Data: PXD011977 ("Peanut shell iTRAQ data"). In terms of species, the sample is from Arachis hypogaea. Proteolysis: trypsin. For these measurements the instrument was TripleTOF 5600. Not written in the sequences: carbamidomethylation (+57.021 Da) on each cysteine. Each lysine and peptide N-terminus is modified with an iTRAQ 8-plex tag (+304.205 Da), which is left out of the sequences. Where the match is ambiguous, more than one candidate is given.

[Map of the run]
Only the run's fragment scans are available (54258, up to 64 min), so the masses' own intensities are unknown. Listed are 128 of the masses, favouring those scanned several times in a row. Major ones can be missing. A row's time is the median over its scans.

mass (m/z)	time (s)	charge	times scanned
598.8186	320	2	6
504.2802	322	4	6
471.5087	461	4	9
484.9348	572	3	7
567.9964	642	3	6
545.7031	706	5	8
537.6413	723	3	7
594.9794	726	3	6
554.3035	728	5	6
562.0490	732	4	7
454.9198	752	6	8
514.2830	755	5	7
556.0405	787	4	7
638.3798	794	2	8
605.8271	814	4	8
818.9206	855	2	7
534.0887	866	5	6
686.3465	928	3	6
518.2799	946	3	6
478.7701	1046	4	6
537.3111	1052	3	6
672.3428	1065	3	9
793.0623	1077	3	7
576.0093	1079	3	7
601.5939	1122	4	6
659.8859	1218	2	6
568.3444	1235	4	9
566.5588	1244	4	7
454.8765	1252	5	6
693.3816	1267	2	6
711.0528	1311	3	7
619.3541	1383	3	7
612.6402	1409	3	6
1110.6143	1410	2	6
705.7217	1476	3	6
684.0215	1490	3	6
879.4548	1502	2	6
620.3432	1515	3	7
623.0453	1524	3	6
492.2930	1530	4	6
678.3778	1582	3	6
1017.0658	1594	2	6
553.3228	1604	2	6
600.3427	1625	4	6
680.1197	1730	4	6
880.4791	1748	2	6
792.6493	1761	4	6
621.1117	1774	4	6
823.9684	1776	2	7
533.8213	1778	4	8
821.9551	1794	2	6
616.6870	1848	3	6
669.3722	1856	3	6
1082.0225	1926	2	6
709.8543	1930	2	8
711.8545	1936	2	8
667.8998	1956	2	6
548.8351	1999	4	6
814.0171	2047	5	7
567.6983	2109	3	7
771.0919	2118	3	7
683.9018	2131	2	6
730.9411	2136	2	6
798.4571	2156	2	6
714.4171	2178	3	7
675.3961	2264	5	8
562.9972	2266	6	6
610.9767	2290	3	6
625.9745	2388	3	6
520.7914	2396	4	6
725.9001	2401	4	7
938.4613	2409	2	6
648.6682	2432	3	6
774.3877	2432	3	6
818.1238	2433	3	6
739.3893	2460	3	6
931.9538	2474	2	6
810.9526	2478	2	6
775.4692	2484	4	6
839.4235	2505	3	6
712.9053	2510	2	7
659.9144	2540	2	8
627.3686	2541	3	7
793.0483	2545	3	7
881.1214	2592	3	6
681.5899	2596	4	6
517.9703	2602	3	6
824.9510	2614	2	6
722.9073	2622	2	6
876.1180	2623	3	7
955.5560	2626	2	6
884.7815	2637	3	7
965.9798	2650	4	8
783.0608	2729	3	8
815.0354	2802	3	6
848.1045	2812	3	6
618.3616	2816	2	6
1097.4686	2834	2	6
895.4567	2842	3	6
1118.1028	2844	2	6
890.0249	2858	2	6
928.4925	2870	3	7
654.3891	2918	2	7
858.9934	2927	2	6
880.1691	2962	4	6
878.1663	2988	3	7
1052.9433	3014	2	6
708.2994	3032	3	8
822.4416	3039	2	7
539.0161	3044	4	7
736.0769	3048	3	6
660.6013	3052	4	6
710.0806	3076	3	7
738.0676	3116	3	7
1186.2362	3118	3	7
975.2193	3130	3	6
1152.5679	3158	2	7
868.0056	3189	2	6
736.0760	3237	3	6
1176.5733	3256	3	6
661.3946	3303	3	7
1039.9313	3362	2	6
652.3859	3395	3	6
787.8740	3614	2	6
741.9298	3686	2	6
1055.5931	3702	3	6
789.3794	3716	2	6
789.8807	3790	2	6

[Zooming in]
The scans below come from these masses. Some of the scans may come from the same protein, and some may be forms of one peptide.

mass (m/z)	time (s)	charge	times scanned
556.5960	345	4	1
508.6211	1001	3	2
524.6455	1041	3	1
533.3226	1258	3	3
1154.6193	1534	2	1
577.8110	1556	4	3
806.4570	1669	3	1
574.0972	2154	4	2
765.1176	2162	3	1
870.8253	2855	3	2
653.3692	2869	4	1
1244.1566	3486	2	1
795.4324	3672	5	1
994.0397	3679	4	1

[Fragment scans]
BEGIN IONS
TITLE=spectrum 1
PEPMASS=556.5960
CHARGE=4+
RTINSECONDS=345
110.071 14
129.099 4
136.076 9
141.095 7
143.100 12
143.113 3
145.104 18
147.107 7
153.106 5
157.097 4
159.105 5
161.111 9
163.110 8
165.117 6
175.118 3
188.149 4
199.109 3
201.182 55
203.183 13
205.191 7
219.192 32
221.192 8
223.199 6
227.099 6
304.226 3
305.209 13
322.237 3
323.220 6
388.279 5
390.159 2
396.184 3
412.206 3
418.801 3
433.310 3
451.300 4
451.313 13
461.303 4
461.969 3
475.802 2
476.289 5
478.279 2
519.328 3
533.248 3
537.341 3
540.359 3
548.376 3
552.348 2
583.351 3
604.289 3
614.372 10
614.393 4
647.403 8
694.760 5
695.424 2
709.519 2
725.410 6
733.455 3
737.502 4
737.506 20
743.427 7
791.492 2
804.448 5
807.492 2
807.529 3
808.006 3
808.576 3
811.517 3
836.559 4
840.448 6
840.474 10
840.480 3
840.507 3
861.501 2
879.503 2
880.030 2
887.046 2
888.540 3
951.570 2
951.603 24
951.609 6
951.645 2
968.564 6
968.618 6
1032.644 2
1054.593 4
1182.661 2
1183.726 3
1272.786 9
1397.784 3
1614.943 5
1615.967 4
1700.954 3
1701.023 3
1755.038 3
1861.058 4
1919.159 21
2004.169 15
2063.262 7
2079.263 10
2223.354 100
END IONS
Peak identities: y1 +K (451.313) | y2 +Y (614.372) | y3 +E (743.427) | y4 +P (840.474) | y5 +K (1272.786) | b1 +K (737.506) | b2++ +V (418.801) | b3 +D (951.609) | b4+++ +K (461.969) | b6+++ +PE (537.341) | b7++ +Y (887.046) | y1-H2O (433.310) | y3-H2O (725.410) | b7-H2O (1755.038) | a1 (709.519) | a2 (808.576) | prec-NH3++++ (552.348) | Imm-Y (136.076)
Shortlist:
* KVDKPEYK | 99%
Source protein: lactoylglutathione lyase (Ahy_A01g000788, A0A445EL39)

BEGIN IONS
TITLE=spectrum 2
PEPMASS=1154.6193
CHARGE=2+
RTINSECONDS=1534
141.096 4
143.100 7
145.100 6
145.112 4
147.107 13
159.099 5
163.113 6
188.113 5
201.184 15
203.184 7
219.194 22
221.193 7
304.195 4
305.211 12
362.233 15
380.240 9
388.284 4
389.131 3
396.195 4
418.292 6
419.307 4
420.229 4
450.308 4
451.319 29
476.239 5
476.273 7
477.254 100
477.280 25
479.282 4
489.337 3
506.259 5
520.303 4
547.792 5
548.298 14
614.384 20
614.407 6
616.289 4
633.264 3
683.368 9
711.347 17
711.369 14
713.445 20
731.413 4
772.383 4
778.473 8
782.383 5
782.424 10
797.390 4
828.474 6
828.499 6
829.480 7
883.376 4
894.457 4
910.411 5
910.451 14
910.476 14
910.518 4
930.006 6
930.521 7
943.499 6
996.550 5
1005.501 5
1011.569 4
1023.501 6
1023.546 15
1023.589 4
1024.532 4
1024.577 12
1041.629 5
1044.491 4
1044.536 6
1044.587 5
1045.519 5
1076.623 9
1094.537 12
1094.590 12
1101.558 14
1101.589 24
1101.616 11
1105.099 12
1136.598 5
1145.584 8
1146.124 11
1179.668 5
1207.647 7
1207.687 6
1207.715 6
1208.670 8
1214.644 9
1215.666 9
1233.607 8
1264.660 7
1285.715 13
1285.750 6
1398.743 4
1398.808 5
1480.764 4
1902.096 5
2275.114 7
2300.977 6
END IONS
Peak identities: y1 +K (451.319) | y2 +Y (614.384) | y3 +V (713.445) | y4 +D (828.474) | y5 +D (943.499) | y6 +T (1044.536) | y7 +G (1101.558) | y8 +I (1214.644) | y9 +A (1285.715) | b1 +G (362.233) | b2 +N(deam) (477.254) | b3 +A (548.298) | b4 +Y (711.369) | b5 +A (782.383) | b6 +Q (910.451) | b7 +I (1023.546) | b8 +A (1094.590) | b9 +I (1207.647) | b10 +G (1264.660) | b12 +TD (1480.764) | a3 (520.303) | a4 (683.368) | a9 (1179.668) | prec-NH3++ (1146.124) | int GTDD (389.131) | cleaved tag (305.211)
Shortlist:
* GN(deam)AYAQIAIGTDDVYK | 98%
Source protein: lactoylglutathione lyase (Ahy_A01g000788, A0A445EL39)

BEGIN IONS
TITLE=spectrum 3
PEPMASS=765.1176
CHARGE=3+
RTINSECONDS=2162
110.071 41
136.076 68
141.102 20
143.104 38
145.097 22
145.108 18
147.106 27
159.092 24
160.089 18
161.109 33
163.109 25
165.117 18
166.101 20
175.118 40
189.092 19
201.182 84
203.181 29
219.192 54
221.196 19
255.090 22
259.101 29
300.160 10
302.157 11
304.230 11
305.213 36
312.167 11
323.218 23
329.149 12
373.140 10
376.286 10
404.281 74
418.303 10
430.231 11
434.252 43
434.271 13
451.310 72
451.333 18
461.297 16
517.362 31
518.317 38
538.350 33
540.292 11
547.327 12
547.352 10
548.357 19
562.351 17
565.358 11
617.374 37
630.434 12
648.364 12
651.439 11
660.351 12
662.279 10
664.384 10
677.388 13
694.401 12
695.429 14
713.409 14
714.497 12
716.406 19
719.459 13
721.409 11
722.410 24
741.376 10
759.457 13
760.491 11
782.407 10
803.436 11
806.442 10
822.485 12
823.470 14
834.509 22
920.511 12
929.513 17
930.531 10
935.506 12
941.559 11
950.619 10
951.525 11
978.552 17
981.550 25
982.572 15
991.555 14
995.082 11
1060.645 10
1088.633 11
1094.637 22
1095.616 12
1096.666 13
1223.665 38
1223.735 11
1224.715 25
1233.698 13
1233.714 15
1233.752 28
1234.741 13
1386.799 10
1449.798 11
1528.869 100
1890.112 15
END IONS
Peak identities: y1 +R (175.118) | y4 +PFV (518.317) | y5 +K (950.619) | y8 +GPE (1233.714) | y8++ (617.374) | y10 +TD (1449.798) | y14 (1890.112) | b1 +V (404.281) | b2 +L (517.362) | b7 (1060.645) | y10-H2O++ (716.406) | y12-H2O++ (823.470) | a1 (376.286) | prec-NH3+++ (759.457) | cleaved tag (305.213)
Shortlist:
* VLLTLTDGPEKPFVR | 90%
Source protein: glutamate--tRNA ligase (Ahy_A09g045063, A0A445BLF5)

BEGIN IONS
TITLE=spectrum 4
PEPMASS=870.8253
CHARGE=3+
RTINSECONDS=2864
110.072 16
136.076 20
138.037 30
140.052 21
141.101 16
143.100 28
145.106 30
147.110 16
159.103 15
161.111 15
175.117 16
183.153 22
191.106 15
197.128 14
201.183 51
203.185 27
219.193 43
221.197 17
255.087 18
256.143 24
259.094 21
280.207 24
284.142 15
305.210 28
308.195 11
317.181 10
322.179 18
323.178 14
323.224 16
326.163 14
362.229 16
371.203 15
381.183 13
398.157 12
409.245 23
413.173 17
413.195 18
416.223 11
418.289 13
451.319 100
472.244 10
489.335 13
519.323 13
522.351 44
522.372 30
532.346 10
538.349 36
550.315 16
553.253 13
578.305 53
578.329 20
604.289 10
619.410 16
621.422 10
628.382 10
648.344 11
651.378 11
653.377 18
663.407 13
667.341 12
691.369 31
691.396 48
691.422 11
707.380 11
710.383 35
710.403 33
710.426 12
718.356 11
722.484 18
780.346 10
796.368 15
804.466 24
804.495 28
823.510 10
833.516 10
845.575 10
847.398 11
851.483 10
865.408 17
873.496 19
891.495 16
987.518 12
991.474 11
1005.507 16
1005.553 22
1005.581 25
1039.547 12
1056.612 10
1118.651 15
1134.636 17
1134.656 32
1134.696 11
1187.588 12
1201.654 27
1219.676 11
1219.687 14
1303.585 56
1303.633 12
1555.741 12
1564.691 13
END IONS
Peak identities: y1 +K (451.319) | y2 +A (522.351) | y3 +V (621.422) | y4 +T (722.484) | y7 +PWE (1134.636) | b1 +G (362.229) | b3 +SE (578.305) | b4 +I (691.396) | b5 +L (804.466) | b6 +S (891.495) | b7 +N (1005.553) | b8 +L (1118.651) | b9 +T (1219.687) | y5-H2O (833.516) | y13-H2O++ (851.483) | b6-H2O (873.496) | b9-H2O (1201.654) | a3 (550.315) | cleaved tag (305.210)
Shortlist:
* GSEILSNLTVGTPWETVAK | 99%
Source protein: Uncharacterized protein (Ahy_B01g051425, A0A445ALZ0)

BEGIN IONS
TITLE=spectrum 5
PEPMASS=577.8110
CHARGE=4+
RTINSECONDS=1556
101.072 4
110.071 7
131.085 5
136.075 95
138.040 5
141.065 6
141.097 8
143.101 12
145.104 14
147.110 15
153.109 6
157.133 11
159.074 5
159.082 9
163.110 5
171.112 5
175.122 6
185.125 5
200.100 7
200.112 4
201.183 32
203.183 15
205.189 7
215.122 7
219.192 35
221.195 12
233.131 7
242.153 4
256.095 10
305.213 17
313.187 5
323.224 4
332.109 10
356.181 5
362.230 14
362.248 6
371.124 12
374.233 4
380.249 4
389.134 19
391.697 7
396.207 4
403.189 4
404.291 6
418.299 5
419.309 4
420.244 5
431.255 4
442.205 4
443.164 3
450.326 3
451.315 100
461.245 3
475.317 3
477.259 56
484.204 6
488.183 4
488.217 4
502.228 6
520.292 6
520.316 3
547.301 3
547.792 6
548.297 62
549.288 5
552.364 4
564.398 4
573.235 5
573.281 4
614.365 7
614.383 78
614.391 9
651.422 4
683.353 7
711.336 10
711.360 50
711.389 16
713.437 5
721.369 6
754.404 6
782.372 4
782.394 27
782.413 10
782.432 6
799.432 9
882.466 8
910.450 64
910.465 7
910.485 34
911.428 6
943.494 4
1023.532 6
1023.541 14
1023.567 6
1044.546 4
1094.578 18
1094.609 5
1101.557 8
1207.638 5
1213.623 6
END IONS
The same neutral mass as scan 2, in a different charge state and at about the same time. The peaks in common include that scan's b8, b9, y1, y2, y3, y5, y6 and y7.
Peak identities: y1 +K (451.315) | y2 +Y (614.383) | y3 +V (713.437) | y5 +DD (943.494) | y6 +T (1044.546) | y7 +G (1101.557) | y12++ (799.432) | b1 +G (362.230) | b2 +N(deam) (477.259) | b3 +A (548.297) | b4 +Y (711.360) | b5 +A (782.394) | b6 +Q (910.450) | b7 +I (1023.541) | b8 +A (1094.578) | b9 +I (1207.638) | a3 (520.292) | a5 (754.404) | int GT-H2O (141.065) | int GT (159.074) | int IG (171.112) | int AQ (200.100) | int AQI (313.187) | int TDD (332.109) | Imm-Q (101.072) | Imm-Y (136.075) | cleaved tag (305.213)
Shortlist:
* GN(deam)AYAQIAIGTDDVYK | 99%
Source protein: lactoylglutathione lyase (Ahy_A01g000788, A0A445EL39)

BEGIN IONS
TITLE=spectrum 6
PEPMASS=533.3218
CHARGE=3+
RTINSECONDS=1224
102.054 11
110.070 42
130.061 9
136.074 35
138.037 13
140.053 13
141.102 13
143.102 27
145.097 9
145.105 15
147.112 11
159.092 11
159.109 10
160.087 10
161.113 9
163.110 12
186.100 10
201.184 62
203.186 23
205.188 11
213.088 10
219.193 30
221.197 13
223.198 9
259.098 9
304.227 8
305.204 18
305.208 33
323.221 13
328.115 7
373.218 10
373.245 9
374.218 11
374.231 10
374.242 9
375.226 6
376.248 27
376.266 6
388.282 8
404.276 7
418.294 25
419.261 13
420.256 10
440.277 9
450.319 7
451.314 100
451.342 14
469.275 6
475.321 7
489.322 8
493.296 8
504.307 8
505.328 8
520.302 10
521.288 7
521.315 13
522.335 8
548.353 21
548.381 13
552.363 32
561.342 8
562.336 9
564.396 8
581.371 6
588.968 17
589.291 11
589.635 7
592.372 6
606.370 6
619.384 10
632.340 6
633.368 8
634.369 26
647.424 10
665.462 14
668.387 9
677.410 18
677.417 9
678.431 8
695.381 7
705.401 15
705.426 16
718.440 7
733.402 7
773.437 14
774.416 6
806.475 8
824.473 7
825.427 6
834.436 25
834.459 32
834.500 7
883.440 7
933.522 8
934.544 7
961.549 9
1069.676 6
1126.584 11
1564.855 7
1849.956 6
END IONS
Peak identities: y1 +K (451.314) | y2 +T (552.363) | y3 +L (665.462) | b1 +L (418.294) | b2 +S (505.328) | b3 +E (634.369) | b4 +A (705.401) | b5 +E (834.459) | b6 +V (933.522) | a3 (606.370) | a4 (677.410) | Imm-E (102.054)
Shortlist:
* LSEAEVLTK | 99%
Source protein: protein disulfide-isomerase (Ahy_A07g037335, A0A444Y916)

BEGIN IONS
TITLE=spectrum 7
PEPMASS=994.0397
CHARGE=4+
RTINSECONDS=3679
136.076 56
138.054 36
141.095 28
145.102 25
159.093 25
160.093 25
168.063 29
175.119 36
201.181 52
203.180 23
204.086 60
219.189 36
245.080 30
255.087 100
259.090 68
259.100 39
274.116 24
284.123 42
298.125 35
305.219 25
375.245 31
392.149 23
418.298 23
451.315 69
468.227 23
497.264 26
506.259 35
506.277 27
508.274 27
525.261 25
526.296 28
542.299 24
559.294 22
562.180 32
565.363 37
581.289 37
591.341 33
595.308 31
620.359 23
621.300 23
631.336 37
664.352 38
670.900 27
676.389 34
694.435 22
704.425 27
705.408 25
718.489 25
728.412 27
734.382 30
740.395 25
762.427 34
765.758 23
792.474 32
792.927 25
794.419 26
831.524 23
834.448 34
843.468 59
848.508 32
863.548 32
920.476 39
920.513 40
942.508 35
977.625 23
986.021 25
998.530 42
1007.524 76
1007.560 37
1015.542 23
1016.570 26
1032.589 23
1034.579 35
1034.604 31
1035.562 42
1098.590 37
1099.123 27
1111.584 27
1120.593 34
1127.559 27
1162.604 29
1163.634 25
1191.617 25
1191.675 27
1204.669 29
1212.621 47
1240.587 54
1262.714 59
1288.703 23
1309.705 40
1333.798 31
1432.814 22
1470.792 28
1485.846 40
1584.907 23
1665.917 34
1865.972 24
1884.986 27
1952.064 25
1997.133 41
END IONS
Peak identities: y1 +R (175.119) | y4 +MSI (506.277) | y5 +D (621.300) | y6 +L (734.382) | y8 +SV (920.476) | y9 +S (1007.524) | y10 +I (1120.593) | y11 +A (1191.617) | b6++ (670.900) | b7++ +D (728.412) | b8++ +E (792.927) | b9++ +T (843.468) | b11++ +PT (942.508) | b12 +L (1997.133) | b13++ +A (1034.579) | b14++ +Q (1098.590) | b16++ +VL (1204.669) | b9-H2O++ (834.448) | b11-H2O (1865.972)
Shortlist:
* FKDDLIDETPTLAQVLSSEAAISSVLDMSIR | 99%
Source protein: Uncharacterized protein (Ahy_B01g051425, A0A445ALZ0)

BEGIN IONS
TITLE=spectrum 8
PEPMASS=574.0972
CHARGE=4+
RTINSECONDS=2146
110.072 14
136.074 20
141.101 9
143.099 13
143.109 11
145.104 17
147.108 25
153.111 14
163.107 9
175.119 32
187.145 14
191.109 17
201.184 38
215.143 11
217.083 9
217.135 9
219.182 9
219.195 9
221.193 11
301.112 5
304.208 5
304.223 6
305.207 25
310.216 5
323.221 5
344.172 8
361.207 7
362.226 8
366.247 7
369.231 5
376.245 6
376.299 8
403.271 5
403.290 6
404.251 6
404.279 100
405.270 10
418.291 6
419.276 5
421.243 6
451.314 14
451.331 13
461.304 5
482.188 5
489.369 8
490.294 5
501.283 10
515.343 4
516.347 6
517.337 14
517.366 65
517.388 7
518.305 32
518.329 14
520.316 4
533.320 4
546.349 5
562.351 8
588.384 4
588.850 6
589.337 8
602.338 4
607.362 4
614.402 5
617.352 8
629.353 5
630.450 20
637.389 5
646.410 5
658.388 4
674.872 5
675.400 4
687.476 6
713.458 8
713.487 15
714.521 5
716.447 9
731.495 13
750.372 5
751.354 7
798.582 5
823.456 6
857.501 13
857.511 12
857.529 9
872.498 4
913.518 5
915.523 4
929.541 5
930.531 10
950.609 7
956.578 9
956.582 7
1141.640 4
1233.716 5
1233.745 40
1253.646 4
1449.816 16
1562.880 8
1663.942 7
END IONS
Same neutral mass as scan 3, in a different charge state and at about the same time. Shared peaks include that scan's b1, b2, y1, y4, y5, y8 and y10.
Peak identities: y1 +R (175.119) | y4 +PFV (518.305) | y5 +K (950.609) | y7++ +PE (588.850) | y8 +G (1233.716) | y9++ +D (674.872) | y10 +T (1449.816) | y11 +L (1562.880) | y12 +T (1663.942) | b1 +V (404.279) | b2 +L (517.366) | b3 +L (630.450) | b4 +T (731.495) | y4-NH3 (501.283) | y12-H2O++ (823.456) | b4-H2O (713.487) | a2 (489.369)
Shortlist:
* VLLTLTDGPEKPFVR | 99%
Source protein: glutamate--tRNA ligase (Ahy_A09g045063, A0A445BLF5)

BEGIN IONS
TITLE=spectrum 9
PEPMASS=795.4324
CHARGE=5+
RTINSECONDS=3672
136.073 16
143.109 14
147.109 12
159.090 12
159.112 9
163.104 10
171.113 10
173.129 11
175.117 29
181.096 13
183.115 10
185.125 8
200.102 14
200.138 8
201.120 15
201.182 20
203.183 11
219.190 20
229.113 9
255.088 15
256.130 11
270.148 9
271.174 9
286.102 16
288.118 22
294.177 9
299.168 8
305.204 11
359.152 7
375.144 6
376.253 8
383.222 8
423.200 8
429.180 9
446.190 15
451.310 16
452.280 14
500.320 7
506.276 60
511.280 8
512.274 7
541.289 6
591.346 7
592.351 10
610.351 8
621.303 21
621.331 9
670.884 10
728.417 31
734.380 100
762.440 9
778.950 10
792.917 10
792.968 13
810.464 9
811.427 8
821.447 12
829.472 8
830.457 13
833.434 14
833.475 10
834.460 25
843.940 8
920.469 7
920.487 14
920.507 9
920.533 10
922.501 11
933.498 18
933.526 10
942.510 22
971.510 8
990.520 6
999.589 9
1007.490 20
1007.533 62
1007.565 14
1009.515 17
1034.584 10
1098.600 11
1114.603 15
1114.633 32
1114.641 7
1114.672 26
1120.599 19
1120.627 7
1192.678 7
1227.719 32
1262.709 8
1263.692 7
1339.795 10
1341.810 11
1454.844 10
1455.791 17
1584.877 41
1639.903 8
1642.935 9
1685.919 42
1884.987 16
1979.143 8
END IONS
The same neutral mass as scan 7, at another charge and at about the same time. Shared peaks include that scan's b13++, b14++, y1, y4, y5, y6, y8 and y10.
Peak identities: y1 +R (175.117) | y4 +MSI (506.276) | y5 +D (621.303) | y6 +L (734.380) | y8 +SV (920.487) | y10 +IS (1120.599) | b1 +F (452.280) | b4 +KDD (1114.633) | b5 +L (1227.719) | b7++ +ID (728.417) | b8 +E (1584.877) | b9 +T (1685.919) | b11++ +PT (942.510) | b13++ +LA (1034.584) | b14++ +Q (1098.600) | y2-NH3 (271.174) | b9-H2O++ (834.460) | b11-H2O++ (933.498) | int AQ (200.102) | int SEA (288.118) | int AQV (299.168) | int SEAA (359.152) | int PTLAQV (610.351)
Shortlist:
* FKDDLIDETPTLAQVLSSEAAISSVLDMSIR | 99%
Source protein: Uncharacterized protein (Ahy_B01g051425, A0A445ALZ0)

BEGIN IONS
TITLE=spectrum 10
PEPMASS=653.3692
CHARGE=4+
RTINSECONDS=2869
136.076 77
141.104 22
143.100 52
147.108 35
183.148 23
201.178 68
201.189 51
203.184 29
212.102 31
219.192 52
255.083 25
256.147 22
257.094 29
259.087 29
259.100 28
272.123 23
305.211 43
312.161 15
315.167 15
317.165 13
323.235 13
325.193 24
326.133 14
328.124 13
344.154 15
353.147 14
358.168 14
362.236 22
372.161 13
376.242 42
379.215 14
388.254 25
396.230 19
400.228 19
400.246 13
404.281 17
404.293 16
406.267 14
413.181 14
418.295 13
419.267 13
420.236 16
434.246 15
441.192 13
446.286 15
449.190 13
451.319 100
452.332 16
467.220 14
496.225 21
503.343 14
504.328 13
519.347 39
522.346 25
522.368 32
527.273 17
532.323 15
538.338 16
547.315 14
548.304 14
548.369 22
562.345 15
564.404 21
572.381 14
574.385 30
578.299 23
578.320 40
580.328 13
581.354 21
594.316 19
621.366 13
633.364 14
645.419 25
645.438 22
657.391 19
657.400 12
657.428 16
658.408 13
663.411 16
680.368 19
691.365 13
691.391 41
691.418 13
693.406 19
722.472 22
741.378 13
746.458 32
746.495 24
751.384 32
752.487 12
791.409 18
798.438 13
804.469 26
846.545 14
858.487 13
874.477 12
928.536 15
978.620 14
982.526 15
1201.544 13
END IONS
The same neutral mass as scan 4, at another charge and at about the same time. Recurring here: scan 4's b1, b3, b4, b5, y1, y2 and y4.
Peak identities: y1 +K (451.319) | y2 +A (522.346) | y4 +TV (722.472) | b1 +G (362.236) | b3 +SE (578.299) | b4 +I (691.391) | b5 +L (804.469) | cleaved tag (305.211)
Shortlist:
* GSEILSNLTVGTPWETVAK | 90%
Source protein: Uncharacterized protein (Ahy_B01g051425, A0A445ALZ0)
Probably co-isolated: VVAALGYDNGFFAPGR (3+), giving y4 (400.228) | b3 (574.385) | b4 (645.419) | y7 (751.384)

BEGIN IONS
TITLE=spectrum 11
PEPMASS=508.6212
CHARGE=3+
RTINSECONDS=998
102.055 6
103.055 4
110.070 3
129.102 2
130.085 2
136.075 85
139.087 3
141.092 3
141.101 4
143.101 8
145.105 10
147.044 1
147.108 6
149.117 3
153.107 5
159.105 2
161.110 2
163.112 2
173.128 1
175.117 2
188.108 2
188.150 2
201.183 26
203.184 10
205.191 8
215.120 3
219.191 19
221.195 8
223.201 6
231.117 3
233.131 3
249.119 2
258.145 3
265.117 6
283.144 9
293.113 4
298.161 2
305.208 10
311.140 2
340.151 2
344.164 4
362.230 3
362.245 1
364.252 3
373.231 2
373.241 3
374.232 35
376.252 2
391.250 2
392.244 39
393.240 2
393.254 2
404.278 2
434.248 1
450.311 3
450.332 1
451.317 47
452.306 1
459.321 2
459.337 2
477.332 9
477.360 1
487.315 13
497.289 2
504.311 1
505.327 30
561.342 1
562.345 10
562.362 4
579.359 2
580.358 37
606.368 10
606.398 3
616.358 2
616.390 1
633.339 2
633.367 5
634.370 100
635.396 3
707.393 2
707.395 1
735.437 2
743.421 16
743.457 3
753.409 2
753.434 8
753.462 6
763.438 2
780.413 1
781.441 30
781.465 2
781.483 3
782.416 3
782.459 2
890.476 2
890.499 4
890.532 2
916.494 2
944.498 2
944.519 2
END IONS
Peak identities: y1 +K (451.317) | y2 +E (580.358) | y3 +Y (743.421) | y4 +F (890.499) | b1 +S (392.244) | b2 +I (505.327) | b3 +E (634.370) | b4 +F (781.441) | b5 +Y (944.498) | y2-H2O (562.345) | b2-H2O (487.315) | b3-H2O (616.358) | a1 (364.252) | a2 (477.332) | a3 (606.368) | int YE-CO (265.117) | int FY-CO (283.144) | int YE (293.113) | int FY (311.140) | Imm-E (102.055) | Imm-Y (136.075)
Shortlist:
* SIEFYEK | 99%
Source protein: lactoylglutathione lyase (Ahy_A01g000788, A0A445EL39) (or a close relative)

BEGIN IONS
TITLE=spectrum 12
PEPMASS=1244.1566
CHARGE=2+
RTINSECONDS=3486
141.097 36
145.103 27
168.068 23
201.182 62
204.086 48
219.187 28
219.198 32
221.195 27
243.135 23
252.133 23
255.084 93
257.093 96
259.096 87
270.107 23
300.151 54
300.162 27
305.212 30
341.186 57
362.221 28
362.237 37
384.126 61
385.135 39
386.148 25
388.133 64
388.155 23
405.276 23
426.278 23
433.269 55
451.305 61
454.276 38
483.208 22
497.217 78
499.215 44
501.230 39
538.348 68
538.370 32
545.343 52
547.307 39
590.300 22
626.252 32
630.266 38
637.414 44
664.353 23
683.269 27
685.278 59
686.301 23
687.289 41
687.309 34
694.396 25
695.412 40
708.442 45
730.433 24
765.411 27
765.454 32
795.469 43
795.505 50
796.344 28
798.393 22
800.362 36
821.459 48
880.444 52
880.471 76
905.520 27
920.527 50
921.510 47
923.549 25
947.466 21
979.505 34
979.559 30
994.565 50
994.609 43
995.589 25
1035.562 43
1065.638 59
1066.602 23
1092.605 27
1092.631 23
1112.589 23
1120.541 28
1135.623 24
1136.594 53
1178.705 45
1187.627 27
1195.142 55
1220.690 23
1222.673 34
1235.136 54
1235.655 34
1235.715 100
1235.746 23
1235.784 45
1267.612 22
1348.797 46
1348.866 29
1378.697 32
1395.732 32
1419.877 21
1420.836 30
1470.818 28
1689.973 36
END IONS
Peak identities: y5 (545.343) | y7 +FE (821.459) | y8 +V (920.527) | y9 +D (1035.562) | y10 +T (1136.594) | y11 +M (1267.612) | b1 +G (362.237) | b2 +A (433.269) | b3 +N (547.307) | b4 +F (694.396) | b5 +A (765.411) | b6 +D (880.444) | b7 +V (979.505) | b8 +I (1092.605) | a2 (405.276) | prec-H2O++ (1235.136) | prec-NH3++ (1235.655) | cleaved tag (305.212)
Shortlist:
* GANFADVIQMTDVFEGSIIR | 90%
Source protein: RNA helicase (Ahy_A03g013368, A0A445DVI1)

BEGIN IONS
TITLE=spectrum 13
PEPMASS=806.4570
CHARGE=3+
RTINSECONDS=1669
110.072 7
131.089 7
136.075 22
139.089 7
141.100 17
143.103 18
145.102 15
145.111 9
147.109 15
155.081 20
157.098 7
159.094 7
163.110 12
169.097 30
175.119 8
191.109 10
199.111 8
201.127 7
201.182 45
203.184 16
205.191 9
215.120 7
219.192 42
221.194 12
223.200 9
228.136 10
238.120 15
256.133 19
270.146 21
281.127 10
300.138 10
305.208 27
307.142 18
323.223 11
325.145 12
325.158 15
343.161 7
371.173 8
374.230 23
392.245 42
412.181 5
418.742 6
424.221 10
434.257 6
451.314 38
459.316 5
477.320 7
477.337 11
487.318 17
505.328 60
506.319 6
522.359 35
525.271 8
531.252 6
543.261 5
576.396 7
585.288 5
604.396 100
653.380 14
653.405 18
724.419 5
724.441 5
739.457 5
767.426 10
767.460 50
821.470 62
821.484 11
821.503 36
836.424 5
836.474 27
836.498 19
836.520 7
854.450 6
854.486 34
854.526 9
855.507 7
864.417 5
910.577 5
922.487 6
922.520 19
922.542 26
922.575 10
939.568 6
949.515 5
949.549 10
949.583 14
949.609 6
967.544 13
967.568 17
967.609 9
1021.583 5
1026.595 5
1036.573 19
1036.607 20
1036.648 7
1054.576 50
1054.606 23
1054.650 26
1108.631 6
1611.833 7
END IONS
Peak identities: y1 +K (451.314) | y2 +A (522.359) | y3 +M (653.405) | y4 +A (724.441) | y5 +P (821.484) | y6 +T (922.542) | y7 +V (1021.583) | y8 +S (1108.631) | b1 +S (392.245) | b2 +I (505.328) | b3 +V (604.396) | b4 +Y (767.460) | b5 +S (854.486) | b6 +L (967.568) | b7 +S (1054.606) | b2-H2O (487.318) | b5-H2O (836.474) | b6-H2O (949.549) | b7-H2O (1036.607) | a2 (477.337) | a3 (576.396) | int TPA (270.146) | int PAM (300.138) | int SPGT (343.161) | int PAMA (371.173) | Imm-Y (136.075)
Shortlist:
* SIVYSLSPGTSVTPAMAK | 99%
Source protein: Alpha-galactosidase (Ahy_B10g101837, A0A444X0K5)

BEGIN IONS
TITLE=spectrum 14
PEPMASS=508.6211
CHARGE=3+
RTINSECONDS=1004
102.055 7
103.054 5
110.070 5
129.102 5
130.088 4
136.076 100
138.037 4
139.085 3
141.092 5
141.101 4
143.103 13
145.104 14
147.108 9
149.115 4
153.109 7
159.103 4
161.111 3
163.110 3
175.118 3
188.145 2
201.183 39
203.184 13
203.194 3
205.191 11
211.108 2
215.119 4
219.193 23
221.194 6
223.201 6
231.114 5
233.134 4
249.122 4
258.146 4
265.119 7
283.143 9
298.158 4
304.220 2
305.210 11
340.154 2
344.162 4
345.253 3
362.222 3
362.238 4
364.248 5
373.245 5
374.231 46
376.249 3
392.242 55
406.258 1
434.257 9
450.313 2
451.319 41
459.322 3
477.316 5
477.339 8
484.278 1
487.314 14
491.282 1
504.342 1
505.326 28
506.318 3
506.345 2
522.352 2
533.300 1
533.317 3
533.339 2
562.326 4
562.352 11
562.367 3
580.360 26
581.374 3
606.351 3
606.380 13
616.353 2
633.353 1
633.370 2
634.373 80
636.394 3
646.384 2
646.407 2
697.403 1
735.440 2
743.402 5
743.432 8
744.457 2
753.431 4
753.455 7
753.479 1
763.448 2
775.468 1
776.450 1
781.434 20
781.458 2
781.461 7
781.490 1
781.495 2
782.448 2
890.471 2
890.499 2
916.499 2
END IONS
The same precursor as scan 11 and at about the same time. The peaks in common include scan 11's b1, b2, b3, b4, y1, y2, y3 and y4.
Peak identities: y1 +K (451.319) | y2 +E (580.360) | y3 +Y (743.432) | y4 +F (890.499) | b1 +S (392.242) | b2 +I (505.326) | b3 +E (634.373) | b4 +F (781.434) | y2-H2O (562.352) | b2-H2O (487.314) | b3-H2O (616.353) | a1 (364.248) | a2 (477.339) | a3 (606.380) | Imm-E (102.055) | Imm-Y (136.076) | cleaved tag (305.210)
Shortlist:
* SIEFYEK | 99%
Source protein: lactoylglutathione lyase (Ahy_A01g000788, A0A445EL39) (or a close relative)

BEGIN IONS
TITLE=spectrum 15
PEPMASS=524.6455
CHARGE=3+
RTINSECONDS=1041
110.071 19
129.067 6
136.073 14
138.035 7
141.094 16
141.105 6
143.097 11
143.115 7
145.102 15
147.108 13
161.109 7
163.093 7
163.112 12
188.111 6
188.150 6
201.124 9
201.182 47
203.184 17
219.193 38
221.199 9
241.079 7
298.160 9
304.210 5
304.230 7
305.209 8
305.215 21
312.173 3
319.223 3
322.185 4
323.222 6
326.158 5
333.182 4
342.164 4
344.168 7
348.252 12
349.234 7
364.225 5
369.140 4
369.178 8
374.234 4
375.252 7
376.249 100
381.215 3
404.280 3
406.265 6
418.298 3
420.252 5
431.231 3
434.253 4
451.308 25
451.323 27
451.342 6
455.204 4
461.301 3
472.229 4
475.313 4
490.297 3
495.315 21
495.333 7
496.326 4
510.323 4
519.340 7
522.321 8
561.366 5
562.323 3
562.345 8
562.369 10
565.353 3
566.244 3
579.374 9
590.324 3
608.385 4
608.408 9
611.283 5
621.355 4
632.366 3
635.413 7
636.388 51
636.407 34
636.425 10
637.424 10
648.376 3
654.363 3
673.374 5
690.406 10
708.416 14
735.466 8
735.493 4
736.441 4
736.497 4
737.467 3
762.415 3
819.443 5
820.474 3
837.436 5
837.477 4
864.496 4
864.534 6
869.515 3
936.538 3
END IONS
Peak identities: y1 +K (451.323) | y2 +Q (579.374) | y3 +E (708.416) | y4 +E (837.477) | y5 +V (936.538) | b1 +A (376.249) | b3 +FL (636.407) | b4 +V (735.466) | y2-H2O (561.366) | y2-NH3 (562.345) | y3-H2O (690.406) | y4-H2O (819.443) | y7-NH3++ (590.324) | a1 (348.252) | a2 (495.315) | a3 (608.408) | cleaved tag (305.215)
Shortlist:
* AFLVEEQK | 98%
Source protein: 60S ribosomal protein L34 (Ahy_A05g021924, A0A444YXD7)

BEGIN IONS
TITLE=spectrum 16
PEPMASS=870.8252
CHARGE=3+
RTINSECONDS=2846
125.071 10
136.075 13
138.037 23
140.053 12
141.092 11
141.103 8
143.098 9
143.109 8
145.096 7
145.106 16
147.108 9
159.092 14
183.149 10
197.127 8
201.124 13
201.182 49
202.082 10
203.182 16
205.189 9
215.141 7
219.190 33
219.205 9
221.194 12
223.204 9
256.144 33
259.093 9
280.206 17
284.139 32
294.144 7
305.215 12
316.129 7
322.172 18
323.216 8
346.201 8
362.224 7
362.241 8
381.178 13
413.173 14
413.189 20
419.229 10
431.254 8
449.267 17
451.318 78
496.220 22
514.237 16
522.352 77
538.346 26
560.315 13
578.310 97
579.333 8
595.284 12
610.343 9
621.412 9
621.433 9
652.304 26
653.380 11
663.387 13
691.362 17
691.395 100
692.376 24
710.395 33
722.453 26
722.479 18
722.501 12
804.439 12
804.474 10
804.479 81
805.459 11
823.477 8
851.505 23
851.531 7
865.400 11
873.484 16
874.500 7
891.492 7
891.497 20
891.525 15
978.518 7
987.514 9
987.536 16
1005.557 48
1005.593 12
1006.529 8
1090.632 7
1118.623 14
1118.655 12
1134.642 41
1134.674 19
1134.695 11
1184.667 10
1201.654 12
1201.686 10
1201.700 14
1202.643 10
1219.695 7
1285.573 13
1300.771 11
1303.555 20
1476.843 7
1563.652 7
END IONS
The same precursor as scan 4 and at about the same time. Shared peaks include that scan's b6, b7, b9, y1, y2, y3, y4 and y7.
Peak identities: y1 +K (451.318) | y2 +A (522.352) | y3 +V (621.433) | y4 +T (722.479) | y5 +E (851.505) | y7 +PW (1134.642) | b1 +G (362.241) | b2 +S (449.267) | b3 +E (578.310) | b4 +I (691.395) | b5 +L (804.479) | b6 +S (891.497) | b7 +N (1005.557) | b8 +L (1118.623) | b9 +T (1219.695) | b12 +VGT (1476.843) | b2-H2O (431.254) | b6-H2O (873.484) | b7-H2O (987.536) | b9-H2O (1201.686) | b9-NH3 (1202.643) | int LT-H2O (197.127) | int LS (201.124) | int SN (202.082) | int LT (215.141) | int PW-CO (256.144) | int PW (284.139) | int WE (316.129) | Imm-W (159.092) | cleaved tag (305.215)
Shortlist:
* GSEILSNLTVGTPWETVAK | 99%
Source protein: Uncharacterized protein (Ahy_B01g051425, A0A445ALZ0)

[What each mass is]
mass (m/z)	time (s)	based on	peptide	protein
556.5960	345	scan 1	KVDKPEYK	lactoylglutathione lyase (A0A445EL39)
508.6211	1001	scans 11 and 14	SIEFYEK	lactoylglutathione lyase (A0A445EL39) (or a close relative)
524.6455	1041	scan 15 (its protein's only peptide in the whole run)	AFLVEEQK	60S ribosomal protein L34 (A0A444YXD7) (rests on one peptide)
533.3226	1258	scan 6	LSEAEVLTK	protein disulfide-isomerase (A0A444Y916)
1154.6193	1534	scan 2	GN(deam)AYAQIAIGTDDVYK	lactoylglutathione lyase (A0A445EL39)
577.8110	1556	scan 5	GN(deam)AYAQIAIGTDDVYK	lactoylglutathione lyase (A0A445EL39)
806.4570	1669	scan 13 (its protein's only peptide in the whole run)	SIVYSLSPGTSVTPAMAK	Alpha-galactosidase (A0A444X0K5) (rests on one peptide)
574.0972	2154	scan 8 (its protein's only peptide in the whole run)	VLLTLTDGPEKPFVR	glutamate--tRNA ligase (A0A445BLF5) (rests on one peptide)
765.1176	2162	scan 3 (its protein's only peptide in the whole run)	VLLTLTDGPEKPFVR	glutamate--tRNA ligase (A0A445BLF5) (rests on one peptide)
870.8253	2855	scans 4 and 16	GSEILSNLTVGTPWETVAK	Uncharacterized protein (A0A445ALZ0)
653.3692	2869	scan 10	GSEILSNLTVGTPWETVAK	Uncharacterized protein (A0A445ALZ0)
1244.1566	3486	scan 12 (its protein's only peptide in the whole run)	GANFADVIQMTDVFEGSIIR	RNA helicase (A0A445DVI1) (rests on one peptide)
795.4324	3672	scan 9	FKDDLIDETPTLAQVLSSEAAISSVLDMSIR	Uncharacterized protein (A0A445ALZ0)
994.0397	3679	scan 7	FKDDLIDETPTLAQVLSSEAAISSVLDMSIR	Uncharacterized protein (A0A445ALZ0)

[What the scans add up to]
- Scans 1, 2, 5, 11 and 14: 3 peptides of lactoylglutathione lyase (Ahy_A01g000788, A0A445EL39). These scans cover residues 158-164, 173-180 and 211-226 of its 280 residues. 1 of the peptides could also come from a close relative.
- Scans 4, 7, 9, 10 and 16: 2 peptides of Uncharacterized protein (Ahy_B01g051425, A0A445ALZ0). These scans cover residues 325-355 and 383-401 of its 446 residues.